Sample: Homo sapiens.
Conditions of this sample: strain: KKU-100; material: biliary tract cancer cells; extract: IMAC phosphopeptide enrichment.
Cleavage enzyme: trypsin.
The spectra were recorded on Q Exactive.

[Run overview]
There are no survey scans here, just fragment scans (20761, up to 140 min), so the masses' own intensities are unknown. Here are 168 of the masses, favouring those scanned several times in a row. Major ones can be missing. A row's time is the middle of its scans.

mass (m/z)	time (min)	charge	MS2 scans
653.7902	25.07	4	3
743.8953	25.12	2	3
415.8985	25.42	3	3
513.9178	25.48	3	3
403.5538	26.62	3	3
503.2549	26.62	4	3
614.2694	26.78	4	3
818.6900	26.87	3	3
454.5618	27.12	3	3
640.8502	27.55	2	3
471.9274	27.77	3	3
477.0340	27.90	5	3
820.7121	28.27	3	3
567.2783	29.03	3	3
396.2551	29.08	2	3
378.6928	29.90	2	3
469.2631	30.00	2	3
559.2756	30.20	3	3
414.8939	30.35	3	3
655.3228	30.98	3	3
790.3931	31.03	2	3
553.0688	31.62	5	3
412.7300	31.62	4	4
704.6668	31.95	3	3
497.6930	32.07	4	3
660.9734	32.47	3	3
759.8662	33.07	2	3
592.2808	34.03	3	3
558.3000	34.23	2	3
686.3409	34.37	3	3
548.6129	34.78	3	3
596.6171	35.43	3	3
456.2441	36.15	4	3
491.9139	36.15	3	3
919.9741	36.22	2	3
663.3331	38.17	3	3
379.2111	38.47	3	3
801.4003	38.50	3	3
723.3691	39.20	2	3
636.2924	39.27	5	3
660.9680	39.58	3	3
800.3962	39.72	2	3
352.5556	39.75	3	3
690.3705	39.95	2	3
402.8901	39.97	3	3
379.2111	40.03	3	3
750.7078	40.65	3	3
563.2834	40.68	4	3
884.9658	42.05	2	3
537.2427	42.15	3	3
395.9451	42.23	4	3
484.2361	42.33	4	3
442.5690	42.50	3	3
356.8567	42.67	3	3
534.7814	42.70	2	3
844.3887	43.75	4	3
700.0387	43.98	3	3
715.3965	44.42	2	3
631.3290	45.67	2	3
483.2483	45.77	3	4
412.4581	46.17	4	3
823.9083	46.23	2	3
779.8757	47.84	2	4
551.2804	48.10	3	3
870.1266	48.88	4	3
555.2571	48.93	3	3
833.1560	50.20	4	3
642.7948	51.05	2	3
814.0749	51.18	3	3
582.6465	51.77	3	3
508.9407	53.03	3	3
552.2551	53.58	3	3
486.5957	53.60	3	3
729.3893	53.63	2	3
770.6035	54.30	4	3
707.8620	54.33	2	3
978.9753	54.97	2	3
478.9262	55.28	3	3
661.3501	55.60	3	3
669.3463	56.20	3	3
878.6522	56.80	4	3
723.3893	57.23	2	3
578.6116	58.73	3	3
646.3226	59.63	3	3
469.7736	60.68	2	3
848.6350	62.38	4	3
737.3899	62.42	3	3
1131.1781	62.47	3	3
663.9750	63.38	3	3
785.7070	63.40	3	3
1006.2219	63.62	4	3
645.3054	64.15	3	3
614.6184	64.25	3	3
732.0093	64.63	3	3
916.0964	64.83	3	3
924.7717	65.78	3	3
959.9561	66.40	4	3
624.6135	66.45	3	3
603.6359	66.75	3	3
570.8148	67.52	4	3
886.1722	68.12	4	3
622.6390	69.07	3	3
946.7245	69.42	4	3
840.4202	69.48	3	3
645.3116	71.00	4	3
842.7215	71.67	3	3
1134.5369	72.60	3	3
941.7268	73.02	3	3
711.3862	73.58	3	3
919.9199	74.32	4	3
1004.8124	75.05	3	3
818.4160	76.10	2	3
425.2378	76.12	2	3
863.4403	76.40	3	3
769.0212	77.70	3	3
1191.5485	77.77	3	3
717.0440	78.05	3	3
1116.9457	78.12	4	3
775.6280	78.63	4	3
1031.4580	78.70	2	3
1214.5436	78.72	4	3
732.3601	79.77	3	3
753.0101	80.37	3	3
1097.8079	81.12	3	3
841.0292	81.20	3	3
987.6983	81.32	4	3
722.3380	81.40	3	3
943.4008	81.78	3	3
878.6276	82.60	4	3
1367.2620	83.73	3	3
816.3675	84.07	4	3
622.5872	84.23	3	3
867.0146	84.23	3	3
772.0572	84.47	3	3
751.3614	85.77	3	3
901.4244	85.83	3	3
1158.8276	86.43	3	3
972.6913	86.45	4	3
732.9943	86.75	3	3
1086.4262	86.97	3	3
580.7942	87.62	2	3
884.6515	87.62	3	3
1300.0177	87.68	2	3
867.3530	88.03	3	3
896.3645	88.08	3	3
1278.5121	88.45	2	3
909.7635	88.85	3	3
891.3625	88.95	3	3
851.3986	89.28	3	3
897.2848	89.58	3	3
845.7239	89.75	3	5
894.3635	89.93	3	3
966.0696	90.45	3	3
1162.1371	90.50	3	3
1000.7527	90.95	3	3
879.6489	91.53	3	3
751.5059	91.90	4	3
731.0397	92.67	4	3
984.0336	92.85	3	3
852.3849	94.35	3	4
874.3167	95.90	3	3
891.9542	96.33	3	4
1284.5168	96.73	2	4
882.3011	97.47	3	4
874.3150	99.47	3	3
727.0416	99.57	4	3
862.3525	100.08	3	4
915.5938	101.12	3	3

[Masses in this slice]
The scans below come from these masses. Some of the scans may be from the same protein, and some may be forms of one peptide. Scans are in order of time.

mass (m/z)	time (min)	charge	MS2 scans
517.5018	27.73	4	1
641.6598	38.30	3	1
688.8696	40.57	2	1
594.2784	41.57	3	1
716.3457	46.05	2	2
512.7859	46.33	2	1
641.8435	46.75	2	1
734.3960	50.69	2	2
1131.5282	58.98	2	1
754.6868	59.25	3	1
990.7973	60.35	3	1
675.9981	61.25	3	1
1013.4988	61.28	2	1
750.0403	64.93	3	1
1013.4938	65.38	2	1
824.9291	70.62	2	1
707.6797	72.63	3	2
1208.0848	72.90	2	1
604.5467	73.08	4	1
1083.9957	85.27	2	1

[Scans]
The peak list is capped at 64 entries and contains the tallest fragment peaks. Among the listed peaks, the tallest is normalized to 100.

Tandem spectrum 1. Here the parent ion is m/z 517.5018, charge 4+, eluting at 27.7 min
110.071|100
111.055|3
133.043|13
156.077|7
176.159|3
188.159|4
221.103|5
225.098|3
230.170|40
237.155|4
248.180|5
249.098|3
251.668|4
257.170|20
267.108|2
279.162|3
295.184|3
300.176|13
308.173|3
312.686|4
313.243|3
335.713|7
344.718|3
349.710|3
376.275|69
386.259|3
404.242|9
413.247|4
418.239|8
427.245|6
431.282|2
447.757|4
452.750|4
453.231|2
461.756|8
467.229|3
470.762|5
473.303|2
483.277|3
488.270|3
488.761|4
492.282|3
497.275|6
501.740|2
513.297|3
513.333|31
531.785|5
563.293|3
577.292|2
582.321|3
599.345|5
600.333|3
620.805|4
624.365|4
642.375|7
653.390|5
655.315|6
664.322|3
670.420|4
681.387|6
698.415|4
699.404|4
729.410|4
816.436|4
Peptide call: [TMT6plex]-SRGS[Phospho]VHSAC[Carbamidomethyl]SSEHK[TMT6plex] (high, 98%)
Annotation:
immonium H 110.071
y1 376.275
whole tag 230.170
y2 513.333
y2^2 257.170
immonium C(cam) 133.043
b4-98^2 300.176
b6-98^2 418.239
b7-98^2 461.756
y3 642.375
b8-98^2 497.275
b4-98 599.345
y3-18^2 312.686
y3-18 624.365
b2^2 237.155
b5-98 698.415
y4 729.410
b10-98^2 620.805
y5 816.436
b6^2 467.229
int(HS) 225.098
b5-98^2 349.710
int(EH-18) 249.098
b11-98^2 664.322
b3-17 513.297
b9-98^2 577.292
int(EH) 267.108
b2 473.303
b7-18^2 501.740

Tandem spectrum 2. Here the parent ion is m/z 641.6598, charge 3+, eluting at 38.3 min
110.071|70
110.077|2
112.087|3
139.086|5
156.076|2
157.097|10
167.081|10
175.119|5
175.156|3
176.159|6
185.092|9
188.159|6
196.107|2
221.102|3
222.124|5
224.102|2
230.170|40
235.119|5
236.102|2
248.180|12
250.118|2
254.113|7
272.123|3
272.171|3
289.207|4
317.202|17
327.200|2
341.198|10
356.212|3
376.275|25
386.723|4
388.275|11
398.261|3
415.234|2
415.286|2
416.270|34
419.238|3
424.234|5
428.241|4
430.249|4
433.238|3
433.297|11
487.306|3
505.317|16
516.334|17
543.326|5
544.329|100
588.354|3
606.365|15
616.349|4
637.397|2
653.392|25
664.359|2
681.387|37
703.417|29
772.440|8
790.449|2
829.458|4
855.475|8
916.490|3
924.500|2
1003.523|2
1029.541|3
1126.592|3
Peptide call: [TMT6plex]-SVQHPSSTS[Phospho]PTEK[TMT6plex] (low, 55%) or [TMT6plex]-SVQHPS[Phospho]STSPTEK[TMT6plex] (very low, 20%) or [TMT6plex]-SVQHPSST[Phospho]SPTEK[TMT6plex] (very low, 10%) or [TMT6plex]-SVQHPSS[Phospho]TSPTEK[TMT6plex] (very low, 10%)
These differ only in where the modification sits.
Annotation for the first candidate:
b3 544.329
immonium H 110.071
whole tag 230.170
b4 681.387
b2 416.270
y4 703.417
a4 653.392
y1 376.275
a3 516.334
b1 317.202
y2 505.317
y3 606.365
a2 388.275
int(PS-28) 157.097
int(PS-18) 167.081
b4^2 341.198
int(PS) 185.092
y5-98 772.440
int(PSS-18) 254.113
int(HP) 235.119
b6-18^2 424.234
a1 289.207
y5-98^2 386.723
b6^2 433.238
y2-18 487.306
b2-18 398.261
y3-18 588.354
int(PSS) 272.123
b4-17 664.359

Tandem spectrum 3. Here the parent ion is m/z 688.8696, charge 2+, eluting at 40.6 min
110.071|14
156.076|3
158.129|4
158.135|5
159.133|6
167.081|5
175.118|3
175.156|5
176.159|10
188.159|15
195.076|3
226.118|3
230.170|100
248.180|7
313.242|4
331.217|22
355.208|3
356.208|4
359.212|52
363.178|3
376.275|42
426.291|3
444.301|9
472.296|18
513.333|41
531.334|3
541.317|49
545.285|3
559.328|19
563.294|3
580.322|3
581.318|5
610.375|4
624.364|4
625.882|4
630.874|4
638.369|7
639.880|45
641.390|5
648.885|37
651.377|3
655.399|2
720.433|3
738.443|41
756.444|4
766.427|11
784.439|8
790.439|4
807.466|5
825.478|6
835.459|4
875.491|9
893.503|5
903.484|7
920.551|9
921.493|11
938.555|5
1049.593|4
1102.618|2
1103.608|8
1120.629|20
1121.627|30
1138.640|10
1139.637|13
Peptide call: [TMT6plex]-ELS[Phospho]PQHK[TMT6plex] (high, 99%)
Annotation:
whole tag 230.170
b1 359.212
b3-98 541.317
precursor-98^2 639.880
y1 376.275
y2 513.333
y4 738.443
a1 331.217
b2 472.296
immonium H 110.071
b5-98 766.427
a2 444.301
y6-98 920.551
b6-98 903.484
b4-98 638.369
y5-98 807.466
y3 641.390
y3-17 624.364
y4-18 720.433
int(PQH) 363.178
int(PQ) 226.118

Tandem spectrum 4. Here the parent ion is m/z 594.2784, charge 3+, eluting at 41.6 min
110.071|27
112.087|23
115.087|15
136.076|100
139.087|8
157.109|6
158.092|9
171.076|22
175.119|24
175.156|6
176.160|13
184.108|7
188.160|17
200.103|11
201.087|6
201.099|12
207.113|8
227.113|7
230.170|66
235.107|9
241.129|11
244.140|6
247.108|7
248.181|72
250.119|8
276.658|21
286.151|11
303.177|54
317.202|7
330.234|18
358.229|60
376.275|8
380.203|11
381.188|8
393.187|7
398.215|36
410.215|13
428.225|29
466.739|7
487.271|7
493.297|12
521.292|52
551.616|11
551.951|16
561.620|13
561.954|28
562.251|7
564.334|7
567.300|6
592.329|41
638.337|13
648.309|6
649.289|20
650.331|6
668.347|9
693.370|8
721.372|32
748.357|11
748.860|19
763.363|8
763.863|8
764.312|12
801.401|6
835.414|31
Peptide call: [TMT6plex]-QYAENYTRPSS[Phospho]R (fairly high, 85%) or [TMT6plex]-QYAENYTRPS[Phospho]SR (very low, 15%)
These differ only in where the modification sits.
Annotation for the first candidate:
immonium Y 136.076
whole tag 230.170
b1 358.229
b2 521.292
b3 592.329
b4 721.372
b5 835.414
y4-98 428.225
y1 175.119
immonium R-17 112.087
a1 330.234
precursor-98^3 561.620
a2 493.297
y1-17 158.092
a3 564.334
y2-98 244.140
y1-18 157.109

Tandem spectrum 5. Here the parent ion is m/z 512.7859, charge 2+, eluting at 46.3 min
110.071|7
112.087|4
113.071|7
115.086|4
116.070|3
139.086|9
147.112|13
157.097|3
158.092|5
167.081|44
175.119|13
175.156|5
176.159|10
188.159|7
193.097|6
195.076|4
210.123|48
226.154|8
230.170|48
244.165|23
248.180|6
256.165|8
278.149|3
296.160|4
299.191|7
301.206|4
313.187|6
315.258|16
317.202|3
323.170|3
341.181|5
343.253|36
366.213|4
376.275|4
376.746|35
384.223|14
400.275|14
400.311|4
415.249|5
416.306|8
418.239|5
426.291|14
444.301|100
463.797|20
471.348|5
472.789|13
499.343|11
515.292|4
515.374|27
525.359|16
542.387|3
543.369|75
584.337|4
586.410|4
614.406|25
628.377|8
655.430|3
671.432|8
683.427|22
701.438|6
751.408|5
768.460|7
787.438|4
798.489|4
Peptide call: no reliable match

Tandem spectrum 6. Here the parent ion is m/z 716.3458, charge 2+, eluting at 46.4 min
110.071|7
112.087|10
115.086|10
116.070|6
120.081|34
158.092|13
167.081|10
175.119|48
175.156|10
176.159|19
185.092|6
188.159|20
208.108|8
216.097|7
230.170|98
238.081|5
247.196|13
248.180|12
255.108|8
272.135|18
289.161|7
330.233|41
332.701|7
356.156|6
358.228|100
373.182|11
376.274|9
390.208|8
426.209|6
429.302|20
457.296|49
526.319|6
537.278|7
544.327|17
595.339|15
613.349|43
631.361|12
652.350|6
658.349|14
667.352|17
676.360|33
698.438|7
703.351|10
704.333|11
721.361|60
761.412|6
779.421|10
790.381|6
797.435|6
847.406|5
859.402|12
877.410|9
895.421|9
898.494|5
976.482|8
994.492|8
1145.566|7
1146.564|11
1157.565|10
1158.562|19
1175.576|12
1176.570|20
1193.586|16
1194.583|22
Peptide call: [TMT6plex]-QVSS[Phospho]PSFTNR (high, 98%)
Annotation:
b1 358.228
whole tag 230.170
y6 721.361
b2 457.296
y1 175.119
b4-98 613.349
a1 330.233
immonium F 120.081
a2 429.302
y2-17 272.135
b3 544.327
precursor-98^2 667.352
y1-17 158.092
y6-17 704.333
y3-17 373.182
immonium R-17 112.087
int(PS-18) 167.081
y6-18 703.351
y9-98 976.482
y3 390.208
y4 537.278
int(TN) 216.097
y2 289.161
int(PS) 185.092
b6-98 797.435
b3-18 526.319

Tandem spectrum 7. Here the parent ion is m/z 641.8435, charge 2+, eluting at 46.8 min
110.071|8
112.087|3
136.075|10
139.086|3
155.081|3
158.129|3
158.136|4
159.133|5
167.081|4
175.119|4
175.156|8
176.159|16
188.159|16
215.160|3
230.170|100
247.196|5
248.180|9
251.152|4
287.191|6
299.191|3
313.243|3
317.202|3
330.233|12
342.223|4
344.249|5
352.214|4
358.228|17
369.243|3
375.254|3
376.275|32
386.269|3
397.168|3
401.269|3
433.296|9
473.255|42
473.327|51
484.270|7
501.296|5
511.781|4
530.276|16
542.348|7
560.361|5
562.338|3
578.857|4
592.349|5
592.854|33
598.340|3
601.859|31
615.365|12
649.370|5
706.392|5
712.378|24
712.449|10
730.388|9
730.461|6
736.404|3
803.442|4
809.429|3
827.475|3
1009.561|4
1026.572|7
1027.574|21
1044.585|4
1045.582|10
Peptide call: [TMT6plex]-QDGLS[Phospho]PK[TMT6plex] (fairly high, 90%)
Annotation:
whole tag 230.170
y2 473.327
b2 473.255
precursor-98^2 592.854
y1 376.275
b5-98 712.378
b1 358.228
b3 530.276
a1 330.233
y5-98 712.449
y3-98 542.348
y6-98 827.475
b6-98 809.429

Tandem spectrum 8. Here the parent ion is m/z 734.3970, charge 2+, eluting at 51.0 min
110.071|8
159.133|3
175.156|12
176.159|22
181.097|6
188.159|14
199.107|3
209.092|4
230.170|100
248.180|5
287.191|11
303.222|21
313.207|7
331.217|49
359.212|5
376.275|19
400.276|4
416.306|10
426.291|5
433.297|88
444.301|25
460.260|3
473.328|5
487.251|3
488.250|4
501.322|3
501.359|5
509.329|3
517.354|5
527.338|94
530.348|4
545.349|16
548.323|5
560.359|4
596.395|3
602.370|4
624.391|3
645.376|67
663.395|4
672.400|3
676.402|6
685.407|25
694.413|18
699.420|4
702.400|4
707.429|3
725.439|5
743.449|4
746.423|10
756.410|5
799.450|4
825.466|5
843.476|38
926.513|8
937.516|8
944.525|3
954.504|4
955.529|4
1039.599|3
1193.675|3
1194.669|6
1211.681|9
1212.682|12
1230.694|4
Peptide call: [TMT6plex]-TLT[Phospho]PTPDGK[TMT6plex] (high, 98%)
Annotation:
whole tag 230.170
b3-98 527.338
y2 433.297
y4 645.376
b1 331.217
y6 843.476
precursor-98^2 685.407
b2 444.301
a1 303.222
y1 376.275
a2 416.306
y5 746.423
b7-98 937.516
y7-98 926.513
int(PT-18) 181.097
b5-98 725.439
b2-18 426.291
y6-18 825.466
y3 548.323
int(PT) 199.107
b4-98 624.391
y8-98 1039.599

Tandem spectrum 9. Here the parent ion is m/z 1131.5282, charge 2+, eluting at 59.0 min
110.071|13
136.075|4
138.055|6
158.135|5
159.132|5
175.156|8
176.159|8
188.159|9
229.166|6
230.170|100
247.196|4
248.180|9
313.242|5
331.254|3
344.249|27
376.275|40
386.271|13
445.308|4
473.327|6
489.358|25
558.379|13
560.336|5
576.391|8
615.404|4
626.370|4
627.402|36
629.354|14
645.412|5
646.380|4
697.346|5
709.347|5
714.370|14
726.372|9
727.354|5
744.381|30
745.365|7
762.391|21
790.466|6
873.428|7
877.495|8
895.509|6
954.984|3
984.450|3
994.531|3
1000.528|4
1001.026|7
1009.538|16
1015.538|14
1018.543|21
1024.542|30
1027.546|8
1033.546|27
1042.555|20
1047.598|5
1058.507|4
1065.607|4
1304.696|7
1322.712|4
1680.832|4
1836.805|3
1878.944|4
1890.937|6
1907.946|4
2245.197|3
Peptide call: [TMT6plex]-RSSS[Phospho]DEQGLSYS[Phospho]SLK[TMT6plex] (medium, 70%) or [TMT6plex]-RSSS[Phospho]DEQGLSYSS[Phospho]LK[TMT6plex] (very low, 15%) or [TMT6plex]-RSSS[Phospho]DEQGLS[Phospho]YSSLK[TMT6plex] (very low, 10%)
These differ only in where the modification sits.
Annotation for the first candidate:
whole tag 230.170
y1 376.275
b5-98 744.381
y2 489.358
b4-98 629.354
y3-18 558.379
b1 386.271
y3 576.391
b6-98 873.428
y6-98 895.509
y4-98 645.412
b3 560.336
b8-98 1058.507
y8-98 1065.607
immonium Y 136.075
y10-98 1322.712
a2 445.308

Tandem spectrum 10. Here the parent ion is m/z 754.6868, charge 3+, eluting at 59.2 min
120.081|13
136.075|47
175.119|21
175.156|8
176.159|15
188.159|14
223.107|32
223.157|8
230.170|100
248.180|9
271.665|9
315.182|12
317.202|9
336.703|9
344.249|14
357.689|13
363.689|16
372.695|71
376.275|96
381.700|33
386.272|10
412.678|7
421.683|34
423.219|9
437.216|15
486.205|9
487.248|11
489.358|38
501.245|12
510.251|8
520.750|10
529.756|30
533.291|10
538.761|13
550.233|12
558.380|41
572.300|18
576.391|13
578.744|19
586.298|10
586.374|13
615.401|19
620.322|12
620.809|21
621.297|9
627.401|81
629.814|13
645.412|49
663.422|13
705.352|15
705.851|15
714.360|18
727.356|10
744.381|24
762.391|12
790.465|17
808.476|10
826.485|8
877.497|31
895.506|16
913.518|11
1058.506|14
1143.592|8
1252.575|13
Peptide call: [TMT6plex]-RSS[Phospho]SDEQGLS[Phospho]YSSLK[TMT6plex] (very low, 20%) or [TMT6plex]-RS[Phospho]SSDEQGLS[Phospho]YSSLK[TMT6plex] (very low, 20%) or [TMT6plex]-RSS[Phospho]SDEQGLSYS[Phospho]SLK[TMT6plex] (very low, 15%) or [TMT6plex]-RS[Phospho]SSDEQGLSYS[Phospho]SLK[TMT6plex] (very low, 15%)
These differ only in where the modification sits.
Annotation for the first candidate:
whole tag 230.170
y1 376.275
b5-98^2 372.695
y4-18 645.412
immonium Y 136.075
y3-18 558.380
y2 489.358
b5^2 421.683
b8-98^2 529.756
b5-98 744.381
b8^2 578.744
y6-98 895.506
b6-98^2 437.216
b8-98 1058.506
y4 663.422
y3 576.391
b7-98^2 501.245
b7^2 550.233
b4-98^2 315.182
b9-98^2 586.298
y5-18 808.476
b1 386.272
b3-98^2 271.665
b6^2 486.205
y5 826.485
b5-18^2 412.678

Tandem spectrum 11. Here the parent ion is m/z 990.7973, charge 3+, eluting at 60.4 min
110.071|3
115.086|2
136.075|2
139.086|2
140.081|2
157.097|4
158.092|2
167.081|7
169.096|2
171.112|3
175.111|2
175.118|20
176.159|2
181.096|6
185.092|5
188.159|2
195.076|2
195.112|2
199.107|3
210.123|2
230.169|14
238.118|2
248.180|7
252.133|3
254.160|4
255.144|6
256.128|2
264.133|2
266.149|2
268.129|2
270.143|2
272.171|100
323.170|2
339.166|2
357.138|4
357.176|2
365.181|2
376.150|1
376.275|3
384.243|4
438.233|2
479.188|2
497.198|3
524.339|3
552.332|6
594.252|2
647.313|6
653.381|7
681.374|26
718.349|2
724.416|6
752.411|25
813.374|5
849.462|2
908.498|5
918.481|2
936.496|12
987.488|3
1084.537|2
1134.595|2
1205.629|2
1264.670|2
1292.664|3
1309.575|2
Peptide call: [TMT6plex]-PGPAEAPSPTASPSGDAS[Phospho]PPATAPYDPR (medium, 80%) or [TMT6plex]-PGPAEAPSPTASPS[Phospho]GDASPPATAPYDPR (very low, 15%)
These differ only in where the modification sits.
Annotation for the first candidate:
y2 272.171
b5 681.374
b6 752.411
y1 175.118
whole tag 230.169
b8 936.496
int(PS-18) 167.081
a5 653.381
a6 724.416
b4 552.332
y5 647.313
y2-17 255.144
int(PT-18) 181.096
int(PS) 185.092
a8 908.498
int(PSGD) 357.138
b2 384.243
int(PS-28) 157.097
y2-18 254.160
int(PT-28) 171.112
y9 987.488
a4 524.339
b12 1292.664
int(PT) 199.107
int(PTA-18) 252.133
b11 1205.629
int(PPATA) 438.233
b10 1134.595
int(PP) 195.112
int(PPA) 266.149
b8-18 918.481
y1-17 158.092
a12 1264.670
y10 1084.537
int(APS-18) 238.118
y6 718.349
immonium Y 136.075
b7 849.462
int(PA) 169.096
int(SPTA) 357.176
int(PTA) 270.143
int(APS) 256.128
int(PYD) 376.150

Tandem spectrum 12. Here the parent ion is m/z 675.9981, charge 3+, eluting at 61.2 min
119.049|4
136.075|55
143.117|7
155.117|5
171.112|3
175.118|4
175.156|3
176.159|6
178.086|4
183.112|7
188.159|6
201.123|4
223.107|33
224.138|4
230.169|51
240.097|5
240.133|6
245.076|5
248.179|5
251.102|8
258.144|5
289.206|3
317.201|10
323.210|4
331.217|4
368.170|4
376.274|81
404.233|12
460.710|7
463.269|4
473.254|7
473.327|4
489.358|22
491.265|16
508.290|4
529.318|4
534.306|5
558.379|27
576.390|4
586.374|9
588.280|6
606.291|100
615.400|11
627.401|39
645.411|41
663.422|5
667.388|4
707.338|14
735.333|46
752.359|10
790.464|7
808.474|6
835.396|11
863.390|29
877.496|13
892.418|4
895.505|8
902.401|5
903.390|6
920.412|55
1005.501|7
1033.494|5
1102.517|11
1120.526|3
Peptide call: [TMT6plex]-SSSDEQGLSYS[Phospho]SLK[TMT6plex] (low, 55%) or [TMT6plex]-SSSDEQGLSYSS[Phospho]LK[TMT6plex] (low, 40%)
These differ only in where the modification sits.
Annotation for the first candidate:
b4 606.291
y1 376.274
b7 920.412
immonium Y 136.075
whole tag 230.169
b5 735.333
y4-98 645.411
int(SY-28) 223.107
b6 863.390
y3-18 558.379
y2 489.358
b3 491.265
a5 707.338
b2 404.233
a6 835.396
b9-18 1102.517
b1 317.201
y6-98 895.505
int(SY) 251.102
a8 1005.501
int(LS-18) 183.112
b3-18 473.254
int(GL-28) 143.117
b4-18 588.280
b7-17 903.390
y5-98 808.474
int(GLS-18) 240.133
b8 1033.494
int(DE) 245.076
b7-18 902.401
int(GLS) 258.144
a3 463.269
y3 576.390
a7 892.418
int(LS) 201.123
y4-98^2 323.210
int(GL) 171.112
b9 1120.526
a1 289.206

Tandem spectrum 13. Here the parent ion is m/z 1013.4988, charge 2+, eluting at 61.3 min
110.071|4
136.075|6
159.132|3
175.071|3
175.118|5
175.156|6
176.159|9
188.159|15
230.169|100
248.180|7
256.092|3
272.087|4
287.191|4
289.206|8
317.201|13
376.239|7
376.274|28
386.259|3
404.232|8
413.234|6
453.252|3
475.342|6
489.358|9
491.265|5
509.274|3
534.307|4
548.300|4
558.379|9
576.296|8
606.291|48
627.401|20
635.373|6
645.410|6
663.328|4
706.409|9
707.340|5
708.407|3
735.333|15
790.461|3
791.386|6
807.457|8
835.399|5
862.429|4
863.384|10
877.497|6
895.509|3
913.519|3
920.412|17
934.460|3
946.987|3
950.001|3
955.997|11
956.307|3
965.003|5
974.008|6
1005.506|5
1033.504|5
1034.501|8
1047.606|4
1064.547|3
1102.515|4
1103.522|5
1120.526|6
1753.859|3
Peptide call: [TMT6plex]-SSSDEQGLSYSS[Phospho]LK[TMT6plex] (medium, 70%) or [TMT6plex]-SSSDEQGLSYS[Phospho]SLK[TMT6plex] (very low, 20%)
These differ only in where the modification sits.
Annotation for the first candidate:
whole tag 230.169
b4 606.291
y1 376.274
b7 920.412
b5 735.333
b1 317.201
b6 863.384
y2 489.358
y3-98 558.379
b2 404.232
a1 289.206
a2 376.239
b9 1120.526
y4-98 645.410
immonium Y 136.075
b8 1033.504
a8 1005.506
a5 707.340
b3 491.265
a6 835.399
b9-18+i 1103.522
b9-18 1102.515
y6-98 895.509

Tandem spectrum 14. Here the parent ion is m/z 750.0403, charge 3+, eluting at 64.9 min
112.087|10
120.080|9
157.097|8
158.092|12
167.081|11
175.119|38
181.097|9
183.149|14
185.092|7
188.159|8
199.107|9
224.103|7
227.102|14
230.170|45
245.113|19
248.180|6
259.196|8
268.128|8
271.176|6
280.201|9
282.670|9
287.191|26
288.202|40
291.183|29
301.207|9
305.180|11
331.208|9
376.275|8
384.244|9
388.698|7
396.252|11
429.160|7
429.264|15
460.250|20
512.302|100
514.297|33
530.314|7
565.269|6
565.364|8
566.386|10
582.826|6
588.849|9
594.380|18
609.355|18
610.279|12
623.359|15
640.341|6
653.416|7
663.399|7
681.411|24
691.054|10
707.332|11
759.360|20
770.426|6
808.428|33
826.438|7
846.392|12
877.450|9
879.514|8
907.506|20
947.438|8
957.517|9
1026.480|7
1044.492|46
Peptide call: [TMT6plex]-AQT[Phospho]PPISSLPTSPSDEVGR (high, 98%)
Annotation:
b3-98 512.302
y10 1044.492
whole tag 230.170
y1 175.119
y4 460.250
y7 759.360
b4-98 609.355
b2 429.264
y1-17 158.092
y8 846.392
b3 610.279
b4 707.332
immonium R-17 112.087
y3 331.208
b1 301.207
y9 947.438
int(PSDE) 429.160
y10-18 1026.480

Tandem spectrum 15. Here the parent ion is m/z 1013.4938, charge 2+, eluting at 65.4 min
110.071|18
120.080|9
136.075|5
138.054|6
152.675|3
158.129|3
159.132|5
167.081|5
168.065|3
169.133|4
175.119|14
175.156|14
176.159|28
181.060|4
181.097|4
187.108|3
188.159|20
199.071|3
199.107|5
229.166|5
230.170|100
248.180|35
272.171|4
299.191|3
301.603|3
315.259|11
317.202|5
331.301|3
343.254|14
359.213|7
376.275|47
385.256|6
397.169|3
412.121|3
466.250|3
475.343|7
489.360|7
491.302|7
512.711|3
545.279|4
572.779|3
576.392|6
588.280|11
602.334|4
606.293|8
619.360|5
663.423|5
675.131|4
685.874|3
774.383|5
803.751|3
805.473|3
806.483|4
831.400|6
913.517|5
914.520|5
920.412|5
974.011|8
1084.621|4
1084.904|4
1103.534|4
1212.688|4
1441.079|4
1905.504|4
Peptide call: [TMT6plex]-SSSDEQGLS[Phospho]YSSLK[TMT6plex] (medium, 80%) or [TMT6plex]-SSSDEQGLSY[Phospho]SSLK[TMT6plex] (very low, 10%)
These differ only in where the modification sits.
Annotation for the first candidate:
whole tag 230.170
y1 376.275
b4-18 588.280
b4 606.293
y2 489.360
y3 576.392
b1 317.202
immonium Y 136.075
y4 663.423
b7 920.412
y7-17^2 545.279

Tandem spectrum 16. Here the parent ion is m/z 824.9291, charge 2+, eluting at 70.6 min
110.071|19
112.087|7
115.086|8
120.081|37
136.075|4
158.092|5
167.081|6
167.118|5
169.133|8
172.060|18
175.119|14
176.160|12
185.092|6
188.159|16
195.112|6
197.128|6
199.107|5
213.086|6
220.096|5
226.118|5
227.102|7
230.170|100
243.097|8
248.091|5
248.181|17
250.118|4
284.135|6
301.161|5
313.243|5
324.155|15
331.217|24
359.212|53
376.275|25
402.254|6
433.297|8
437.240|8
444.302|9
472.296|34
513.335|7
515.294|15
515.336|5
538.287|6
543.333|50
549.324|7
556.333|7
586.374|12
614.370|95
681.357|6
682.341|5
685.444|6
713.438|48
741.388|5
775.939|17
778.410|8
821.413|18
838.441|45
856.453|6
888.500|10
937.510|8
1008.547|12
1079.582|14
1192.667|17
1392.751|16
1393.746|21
Peptide call: [TMT6plex]-ELAAVPPELTGS[Phospho]R (fairly high, 85%) or [TMT6plex]-ELAAVPPELT[Phospho]GSR (very low, 10%)
These differ only in where the modification sits.
Annotation for the first candidate:
whole tag 230.170
b4 614.370
b1 359.212
b3 543.333
b5 713.438
y8-98 838.441
b2 472.296
a1 331.217
precursor-98^2 775.939
y12-98 1192.667
y5-98 515.294
int(PPE) 324.155
y11-98 1079.582
y1 175.119
a4 586.374
y10-98 1008.547
a2 444.302
y9-98 937.510
int(VP-28) 169.133
int(PPEL) 437.240
int(PE) 227.102
immonium R-17 112.087
a5 685.444
int(PP) 195.112
int(PPELT) 538.287
int(VP) 197.128
y1-17 158.092
int(PP-28) 167.118
y7-98 741.388
int(PE-28) 199.107
a3 515.336
y3-98 301.161

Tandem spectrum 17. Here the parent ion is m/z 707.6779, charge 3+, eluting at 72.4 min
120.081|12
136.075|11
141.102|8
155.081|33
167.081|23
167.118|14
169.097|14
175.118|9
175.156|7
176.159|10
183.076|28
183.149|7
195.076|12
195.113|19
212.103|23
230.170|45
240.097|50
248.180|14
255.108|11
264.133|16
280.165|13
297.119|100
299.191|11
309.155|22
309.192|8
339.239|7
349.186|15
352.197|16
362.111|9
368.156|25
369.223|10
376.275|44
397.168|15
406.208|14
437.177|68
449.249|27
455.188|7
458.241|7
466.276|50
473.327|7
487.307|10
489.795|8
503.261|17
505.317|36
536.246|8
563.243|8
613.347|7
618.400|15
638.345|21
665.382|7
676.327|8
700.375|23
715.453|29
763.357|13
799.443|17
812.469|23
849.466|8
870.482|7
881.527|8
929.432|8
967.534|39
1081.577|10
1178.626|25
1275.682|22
Peptide call: [Acetyl]-S[Phospho]AGGASVPPPPNPAVSFPPPR (high, 99%)
Annotation:
b4-98 297.119
b3-98 240.097
y4 466.276
y9 967.534
b2-98 183.076
y4-17 449.249
b5-98 368.156
y11 1178.626
y6 700.375
int(PN) 212.103
y12 1275.682
int(PPN) 309.155
y12^2 638.345
int(PP) 195.113
y7 799.443
int(PPPPN) 503.261
y3-17 352.197
int(PP-28) 167.118
int(PA) 169.097
int(PPPN) 406.208
immonium F 120.081
y3 369.223
y10 1081.577
y1 175.118
int(PA-28) 141.102
y8 870.482
y5 613.347
b6-98 455.188

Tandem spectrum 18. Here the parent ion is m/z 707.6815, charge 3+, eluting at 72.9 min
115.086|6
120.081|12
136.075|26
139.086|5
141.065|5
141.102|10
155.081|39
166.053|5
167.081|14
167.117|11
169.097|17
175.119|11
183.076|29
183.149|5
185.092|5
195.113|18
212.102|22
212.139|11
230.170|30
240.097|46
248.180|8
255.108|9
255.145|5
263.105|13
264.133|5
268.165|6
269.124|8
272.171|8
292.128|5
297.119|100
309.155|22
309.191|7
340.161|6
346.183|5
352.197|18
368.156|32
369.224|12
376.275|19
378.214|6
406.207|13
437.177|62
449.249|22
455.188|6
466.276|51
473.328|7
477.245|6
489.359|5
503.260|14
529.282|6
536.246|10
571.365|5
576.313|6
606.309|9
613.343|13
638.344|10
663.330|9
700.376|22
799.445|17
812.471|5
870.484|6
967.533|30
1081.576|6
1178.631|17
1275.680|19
Same precursor as scan 17. Recurring here: scan 17's y6, y7, y8, y9, y10, y11, y12 and y12^2.
Peptide call: [Acetyl]-S[Phospho]AGGASVPPPPNPAVSFPPPR (fairly high, 90%)
Annotation:
b4-98 297.119
y4 466.276
b3-98 240.097
b5-98 368.156
y9 967.533
b2-98 183.076
int(PPN) 309.155
int(PN) 212.102
y4-17 449.249
y6 700.376
y12 1275.680
int(PP) 195.113
y3-17 352.197
y7 799.445
int(PA) 169.097
y11 1178.631
int(PPPPN) 503.260
y5 613.343
int(PPPN) 406.207
y3 369.224
immonium F 120.081
int(PP-28) 167.117
y1 175.119
int(PA-28) 141.102
y12^2 638.344
y2 272.171
y8 870.484
b6-98 455.188
int(PPNPAV) 576.313
y10 1081.576
int(PAV) 268.165
int(PPNPA) 477.245
y2-17 255.145

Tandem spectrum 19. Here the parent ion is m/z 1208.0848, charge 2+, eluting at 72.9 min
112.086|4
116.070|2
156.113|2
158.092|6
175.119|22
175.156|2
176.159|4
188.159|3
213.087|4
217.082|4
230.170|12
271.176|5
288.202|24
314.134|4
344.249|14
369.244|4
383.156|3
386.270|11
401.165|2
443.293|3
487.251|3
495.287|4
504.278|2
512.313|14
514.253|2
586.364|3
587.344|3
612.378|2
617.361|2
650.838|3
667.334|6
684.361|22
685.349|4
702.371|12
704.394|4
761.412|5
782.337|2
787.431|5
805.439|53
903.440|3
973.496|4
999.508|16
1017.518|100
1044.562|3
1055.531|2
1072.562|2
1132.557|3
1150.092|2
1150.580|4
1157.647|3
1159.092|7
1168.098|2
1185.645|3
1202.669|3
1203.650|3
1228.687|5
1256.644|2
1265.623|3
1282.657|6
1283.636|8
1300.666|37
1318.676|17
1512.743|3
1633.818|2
Peptide call: [TMT6plex]-RGSGDTS[Phospho]SLIDPDTSLSELR (very low, 30%) or [TMT6plex]-RGSGDT[Phospho]SSLIDPDTSLSELR (very low, 25%) or [TMT6plex]-RGSGDTSS[Phospho]LIDPDTSLSELR (very low, 20%) or [TMT6plex]-RGS[Phospho]GDTSSLIDPDTSLSELR (very low, 15%)
These differ only in where the modification sits.
Annotation for the first candidate:
y9 1017.518
y7 805.439
b11-98 1300.666
y2 288.202
y1 175.119
b5-18 684.361
y9-18 999.508
b3-18 512.313
whole tag 230.170
b5 702.371
b1 386.270
precursor-98^2 1159.092
y1-17 158.092
y7-18 787.431
y2-17 271.176
y6 704.394
immonium R-17 112.086
b5-17 685.349
int(PDT) 314.134
int(DP) 213.087
int(DT) 217.082
b11-98^2 650.838
b13-98 1512.743
b2 443.293
b10-98 1185.645
y4-17 487.251
y8-17 903.440
b4 587.344
int(PDTS) 401.165
y5 617.361
y4 504.278
int(PDTSL) 514.253
b9-98 1072.562

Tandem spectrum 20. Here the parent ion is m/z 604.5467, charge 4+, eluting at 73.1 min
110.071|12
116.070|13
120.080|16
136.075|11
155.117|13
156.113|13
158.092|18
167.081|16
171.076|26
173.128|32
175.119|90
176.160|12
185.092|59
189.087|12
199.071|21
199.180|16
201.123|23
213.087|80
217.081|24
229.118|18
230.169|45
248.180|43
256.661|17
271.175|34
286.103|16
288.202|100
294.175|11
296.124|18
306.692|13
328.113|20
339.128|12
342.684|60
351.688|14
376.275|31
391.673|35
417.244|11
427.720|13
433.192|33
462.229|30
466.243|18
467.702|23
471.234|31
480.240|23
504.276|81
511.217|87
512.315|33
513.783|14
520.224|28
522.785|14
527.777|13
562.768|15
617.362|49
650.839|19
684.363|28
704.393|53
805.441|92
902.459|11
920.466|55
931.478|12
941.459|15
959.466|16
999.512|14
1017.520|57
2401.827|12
Peptide call: [TMT6plex]-RGS[Phospho]GDTSSLIDPDTSLSELR (high, 98%)
Annotation:
y2 288.202
y7 805.441
y1 175.119
y4 504.276
int(DP) 213.087
b5-98^2 342.684
int(DP-28) 185.092
y9 1017.520
y8 920.466
y6 704.393
y5 617.362
whole tag 230.169
b5^2 391.673
y2-17 271.175
b3-98 512.315
b6-18^2 433.192
int(SL-28) 173.128
b8-18^2 520.224
b5-98 684.363
int(TS-18) 171.076
int(DT) 217.081
b8-98^2 480.240
int(SL) 201.123
int(DT-18) 199.071
int(DPD) 328.113
b11-98^2 650.839
int(ID) 229.118
y1-17 158.092
b3-98^2 256.661
b8-98 959.466
y9-18 999.512
int(TS) 189.087
y8-18 902.459
y3 417.244

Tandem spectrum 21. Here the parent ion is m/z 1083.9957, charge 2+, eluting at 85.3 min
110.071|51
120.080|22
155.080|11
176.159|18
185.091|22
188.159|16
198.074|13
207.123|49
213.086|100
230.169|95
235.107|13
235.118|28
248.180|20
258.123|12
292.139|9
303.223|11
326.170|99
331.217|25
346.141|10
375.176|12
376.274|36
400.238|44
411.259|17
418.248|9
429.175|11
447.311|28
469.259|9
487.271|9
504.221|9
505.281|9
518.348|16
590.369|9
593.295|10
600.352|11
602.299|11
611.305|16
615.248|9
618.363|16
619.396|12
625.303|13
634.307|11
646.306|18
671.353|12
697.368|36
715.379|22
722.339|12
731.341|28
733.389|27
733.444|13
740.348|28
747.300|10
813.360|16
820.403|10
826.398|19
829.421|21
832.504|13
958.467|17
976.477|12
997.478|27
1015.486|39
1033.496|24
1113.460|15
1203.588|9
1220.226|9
Peptide call: [TMT6plex]-TSSLDNEGPHPDLLS[Phospho]FE (low, 45%) or [TMT6plex]-TSS[Phospho]LDNEGPHPDLLSFE (low, 40%) or [TMT6plex]-TS[Phospho]SLDNEGPHPDLLSFE (very low, 10%)
These differ only in where the modification sits.
Annotation for the first candidate:
int(PDL) 326.170
whole tag 230.169
immonium H 110.071
b2-18 400.238
b8-18 1015.486
b12-18^2 731.341
b12^2 740.348
b5 733.389
b1 331.217
b8 1033.496
b5-18 715.379
immonium F 120.080
b6-18 829.421
b7-18 958.467
b4 618.363
b10-18^2 625.303
b7 976.477
b4-18 600.352
b10^2 634.307
a1 303.223
b2 418.248
b3 505.281
int(GPH) 292.139
b3-18 487.271
a4 590.369

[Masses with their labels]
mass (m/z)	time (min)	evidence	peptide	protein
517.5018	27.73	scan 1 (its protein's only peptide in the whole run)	[TMT6plex]-SRGS[Phospho]VHSAC[Carbamidomethyl]SSEHK[TMT6plex]	TRAPPC10 (rests on one peptide)
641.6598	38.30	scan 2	[TMT6plex]-SVQHPSSTS[Phospho]PTEK[TMT6plex] (site uncertain)	ERCC6
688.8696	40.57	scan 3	[TMT6plex]-ELS[Phospho]PQHK[TMT6plex]	LUZP1
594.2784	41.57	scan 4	[TMT6plex]-QYAENYTRPSS[Phospho]R (site uncertain)	LRRFIP2
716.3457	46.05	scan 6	[TMT6plex]-QVSS[Phospho]PSFTNR	LUZP1
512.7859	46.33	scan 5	unassigned	-
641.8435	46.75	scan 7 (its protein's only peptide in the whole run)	[TMT6plex]-QDGLS[Phospho]PK[TMT6plex]	SH3PXD2B (rests on one peptide)
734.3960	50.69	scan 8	[TMT6plex]-TLT[Phospho]PTPDGK[TMT6plex]	ARHGEF1
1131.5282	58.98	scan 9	[TMT6plex]-RSSS[Phospho]DEQGLSYS[Phospho]SLK[TMT6plex] (site uncertain)	IL1RAP
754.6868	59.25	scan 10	[TMT6plex]-RSS[Phospho]SDEQGLS[Phospho]YSSLK[TMT6plex] (only a guess)	IL1RAP, if the peptide is right
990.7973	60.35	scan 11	[TMT6plex]-PGPAEAPSPTASPSGDAS[Phospho]PPATAPYDPR (site uncertain)	ZC3H4
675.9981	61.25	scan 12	[TMT6plex]-SSSDEQGLSYS[Phospho]SLK[TMT6plex] (site uncertain)	IL1RAP
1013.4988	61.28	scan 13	[TMT6plex]-SSSDEQGLSYSS[Phospho]LK[TMT6plex] (site uncertain)	IL1RAP
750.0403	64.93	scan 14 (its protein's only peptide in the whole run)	[TMT6plex]-AQT[Phospho]PPISSLPTSPSDEVGR	HERC1 (rests on one peptide)
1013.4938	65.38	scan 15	[TMT6plex]-SSSDEQGLS[Phospho]YSSLK[TMT6plex] (site uncertain)	IL1RAP
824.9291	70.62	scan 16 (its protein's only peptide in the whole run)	[TMT6plex]-ELAAVPPELTGS[Phospho]R (site uncertain)	DVL1 (or a close relative) (rests on one peptide)
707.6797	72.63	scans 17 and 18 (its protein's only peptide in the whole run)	[Acetyl]-S[Phospho]AGGASVPPPPNPAVSFPPPR	MAL2 (rests on one peptide)
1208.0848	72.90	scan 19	[TMT6plex]-RGSGDTS[Phospho]SLIDPDTSLSELR (site uncertain)	LRRFIP2
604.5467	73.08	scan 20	[TMT6plex]-RGS[Phospho]GDTSSLIDPDTSLSELR	LRRFIP2
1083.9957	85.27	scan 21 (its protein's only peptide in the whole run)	[TMT6plex]-TSSLDNEGPHPDLLS[Phospho]FE (site uncertain)	C1orf226 (rests on one peptide)

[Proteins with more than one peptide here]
- Scans 3 and 6: 2 peptides of Leucine zipper protein 1 (LUZP1, Q86V48). These scans cover residues 392-398 and 420-429 of its 1076 residues.
- Scans 4, 19 and 20: 2 peptides of Leucine-rich repeat flightless-interacting protein 2 (LRRFIP2, Q9Y608). These scans cover residues 299-310 and 326-345 of its 721 residues.
- Scans 9, 12, 13 and 15: 2 peptides of Interleukin-1 receptor accessory protein (IL1RAP, Q9NPH3). These scans cover residues 554-568 of its 570 residues. Scan 10 may belong here too.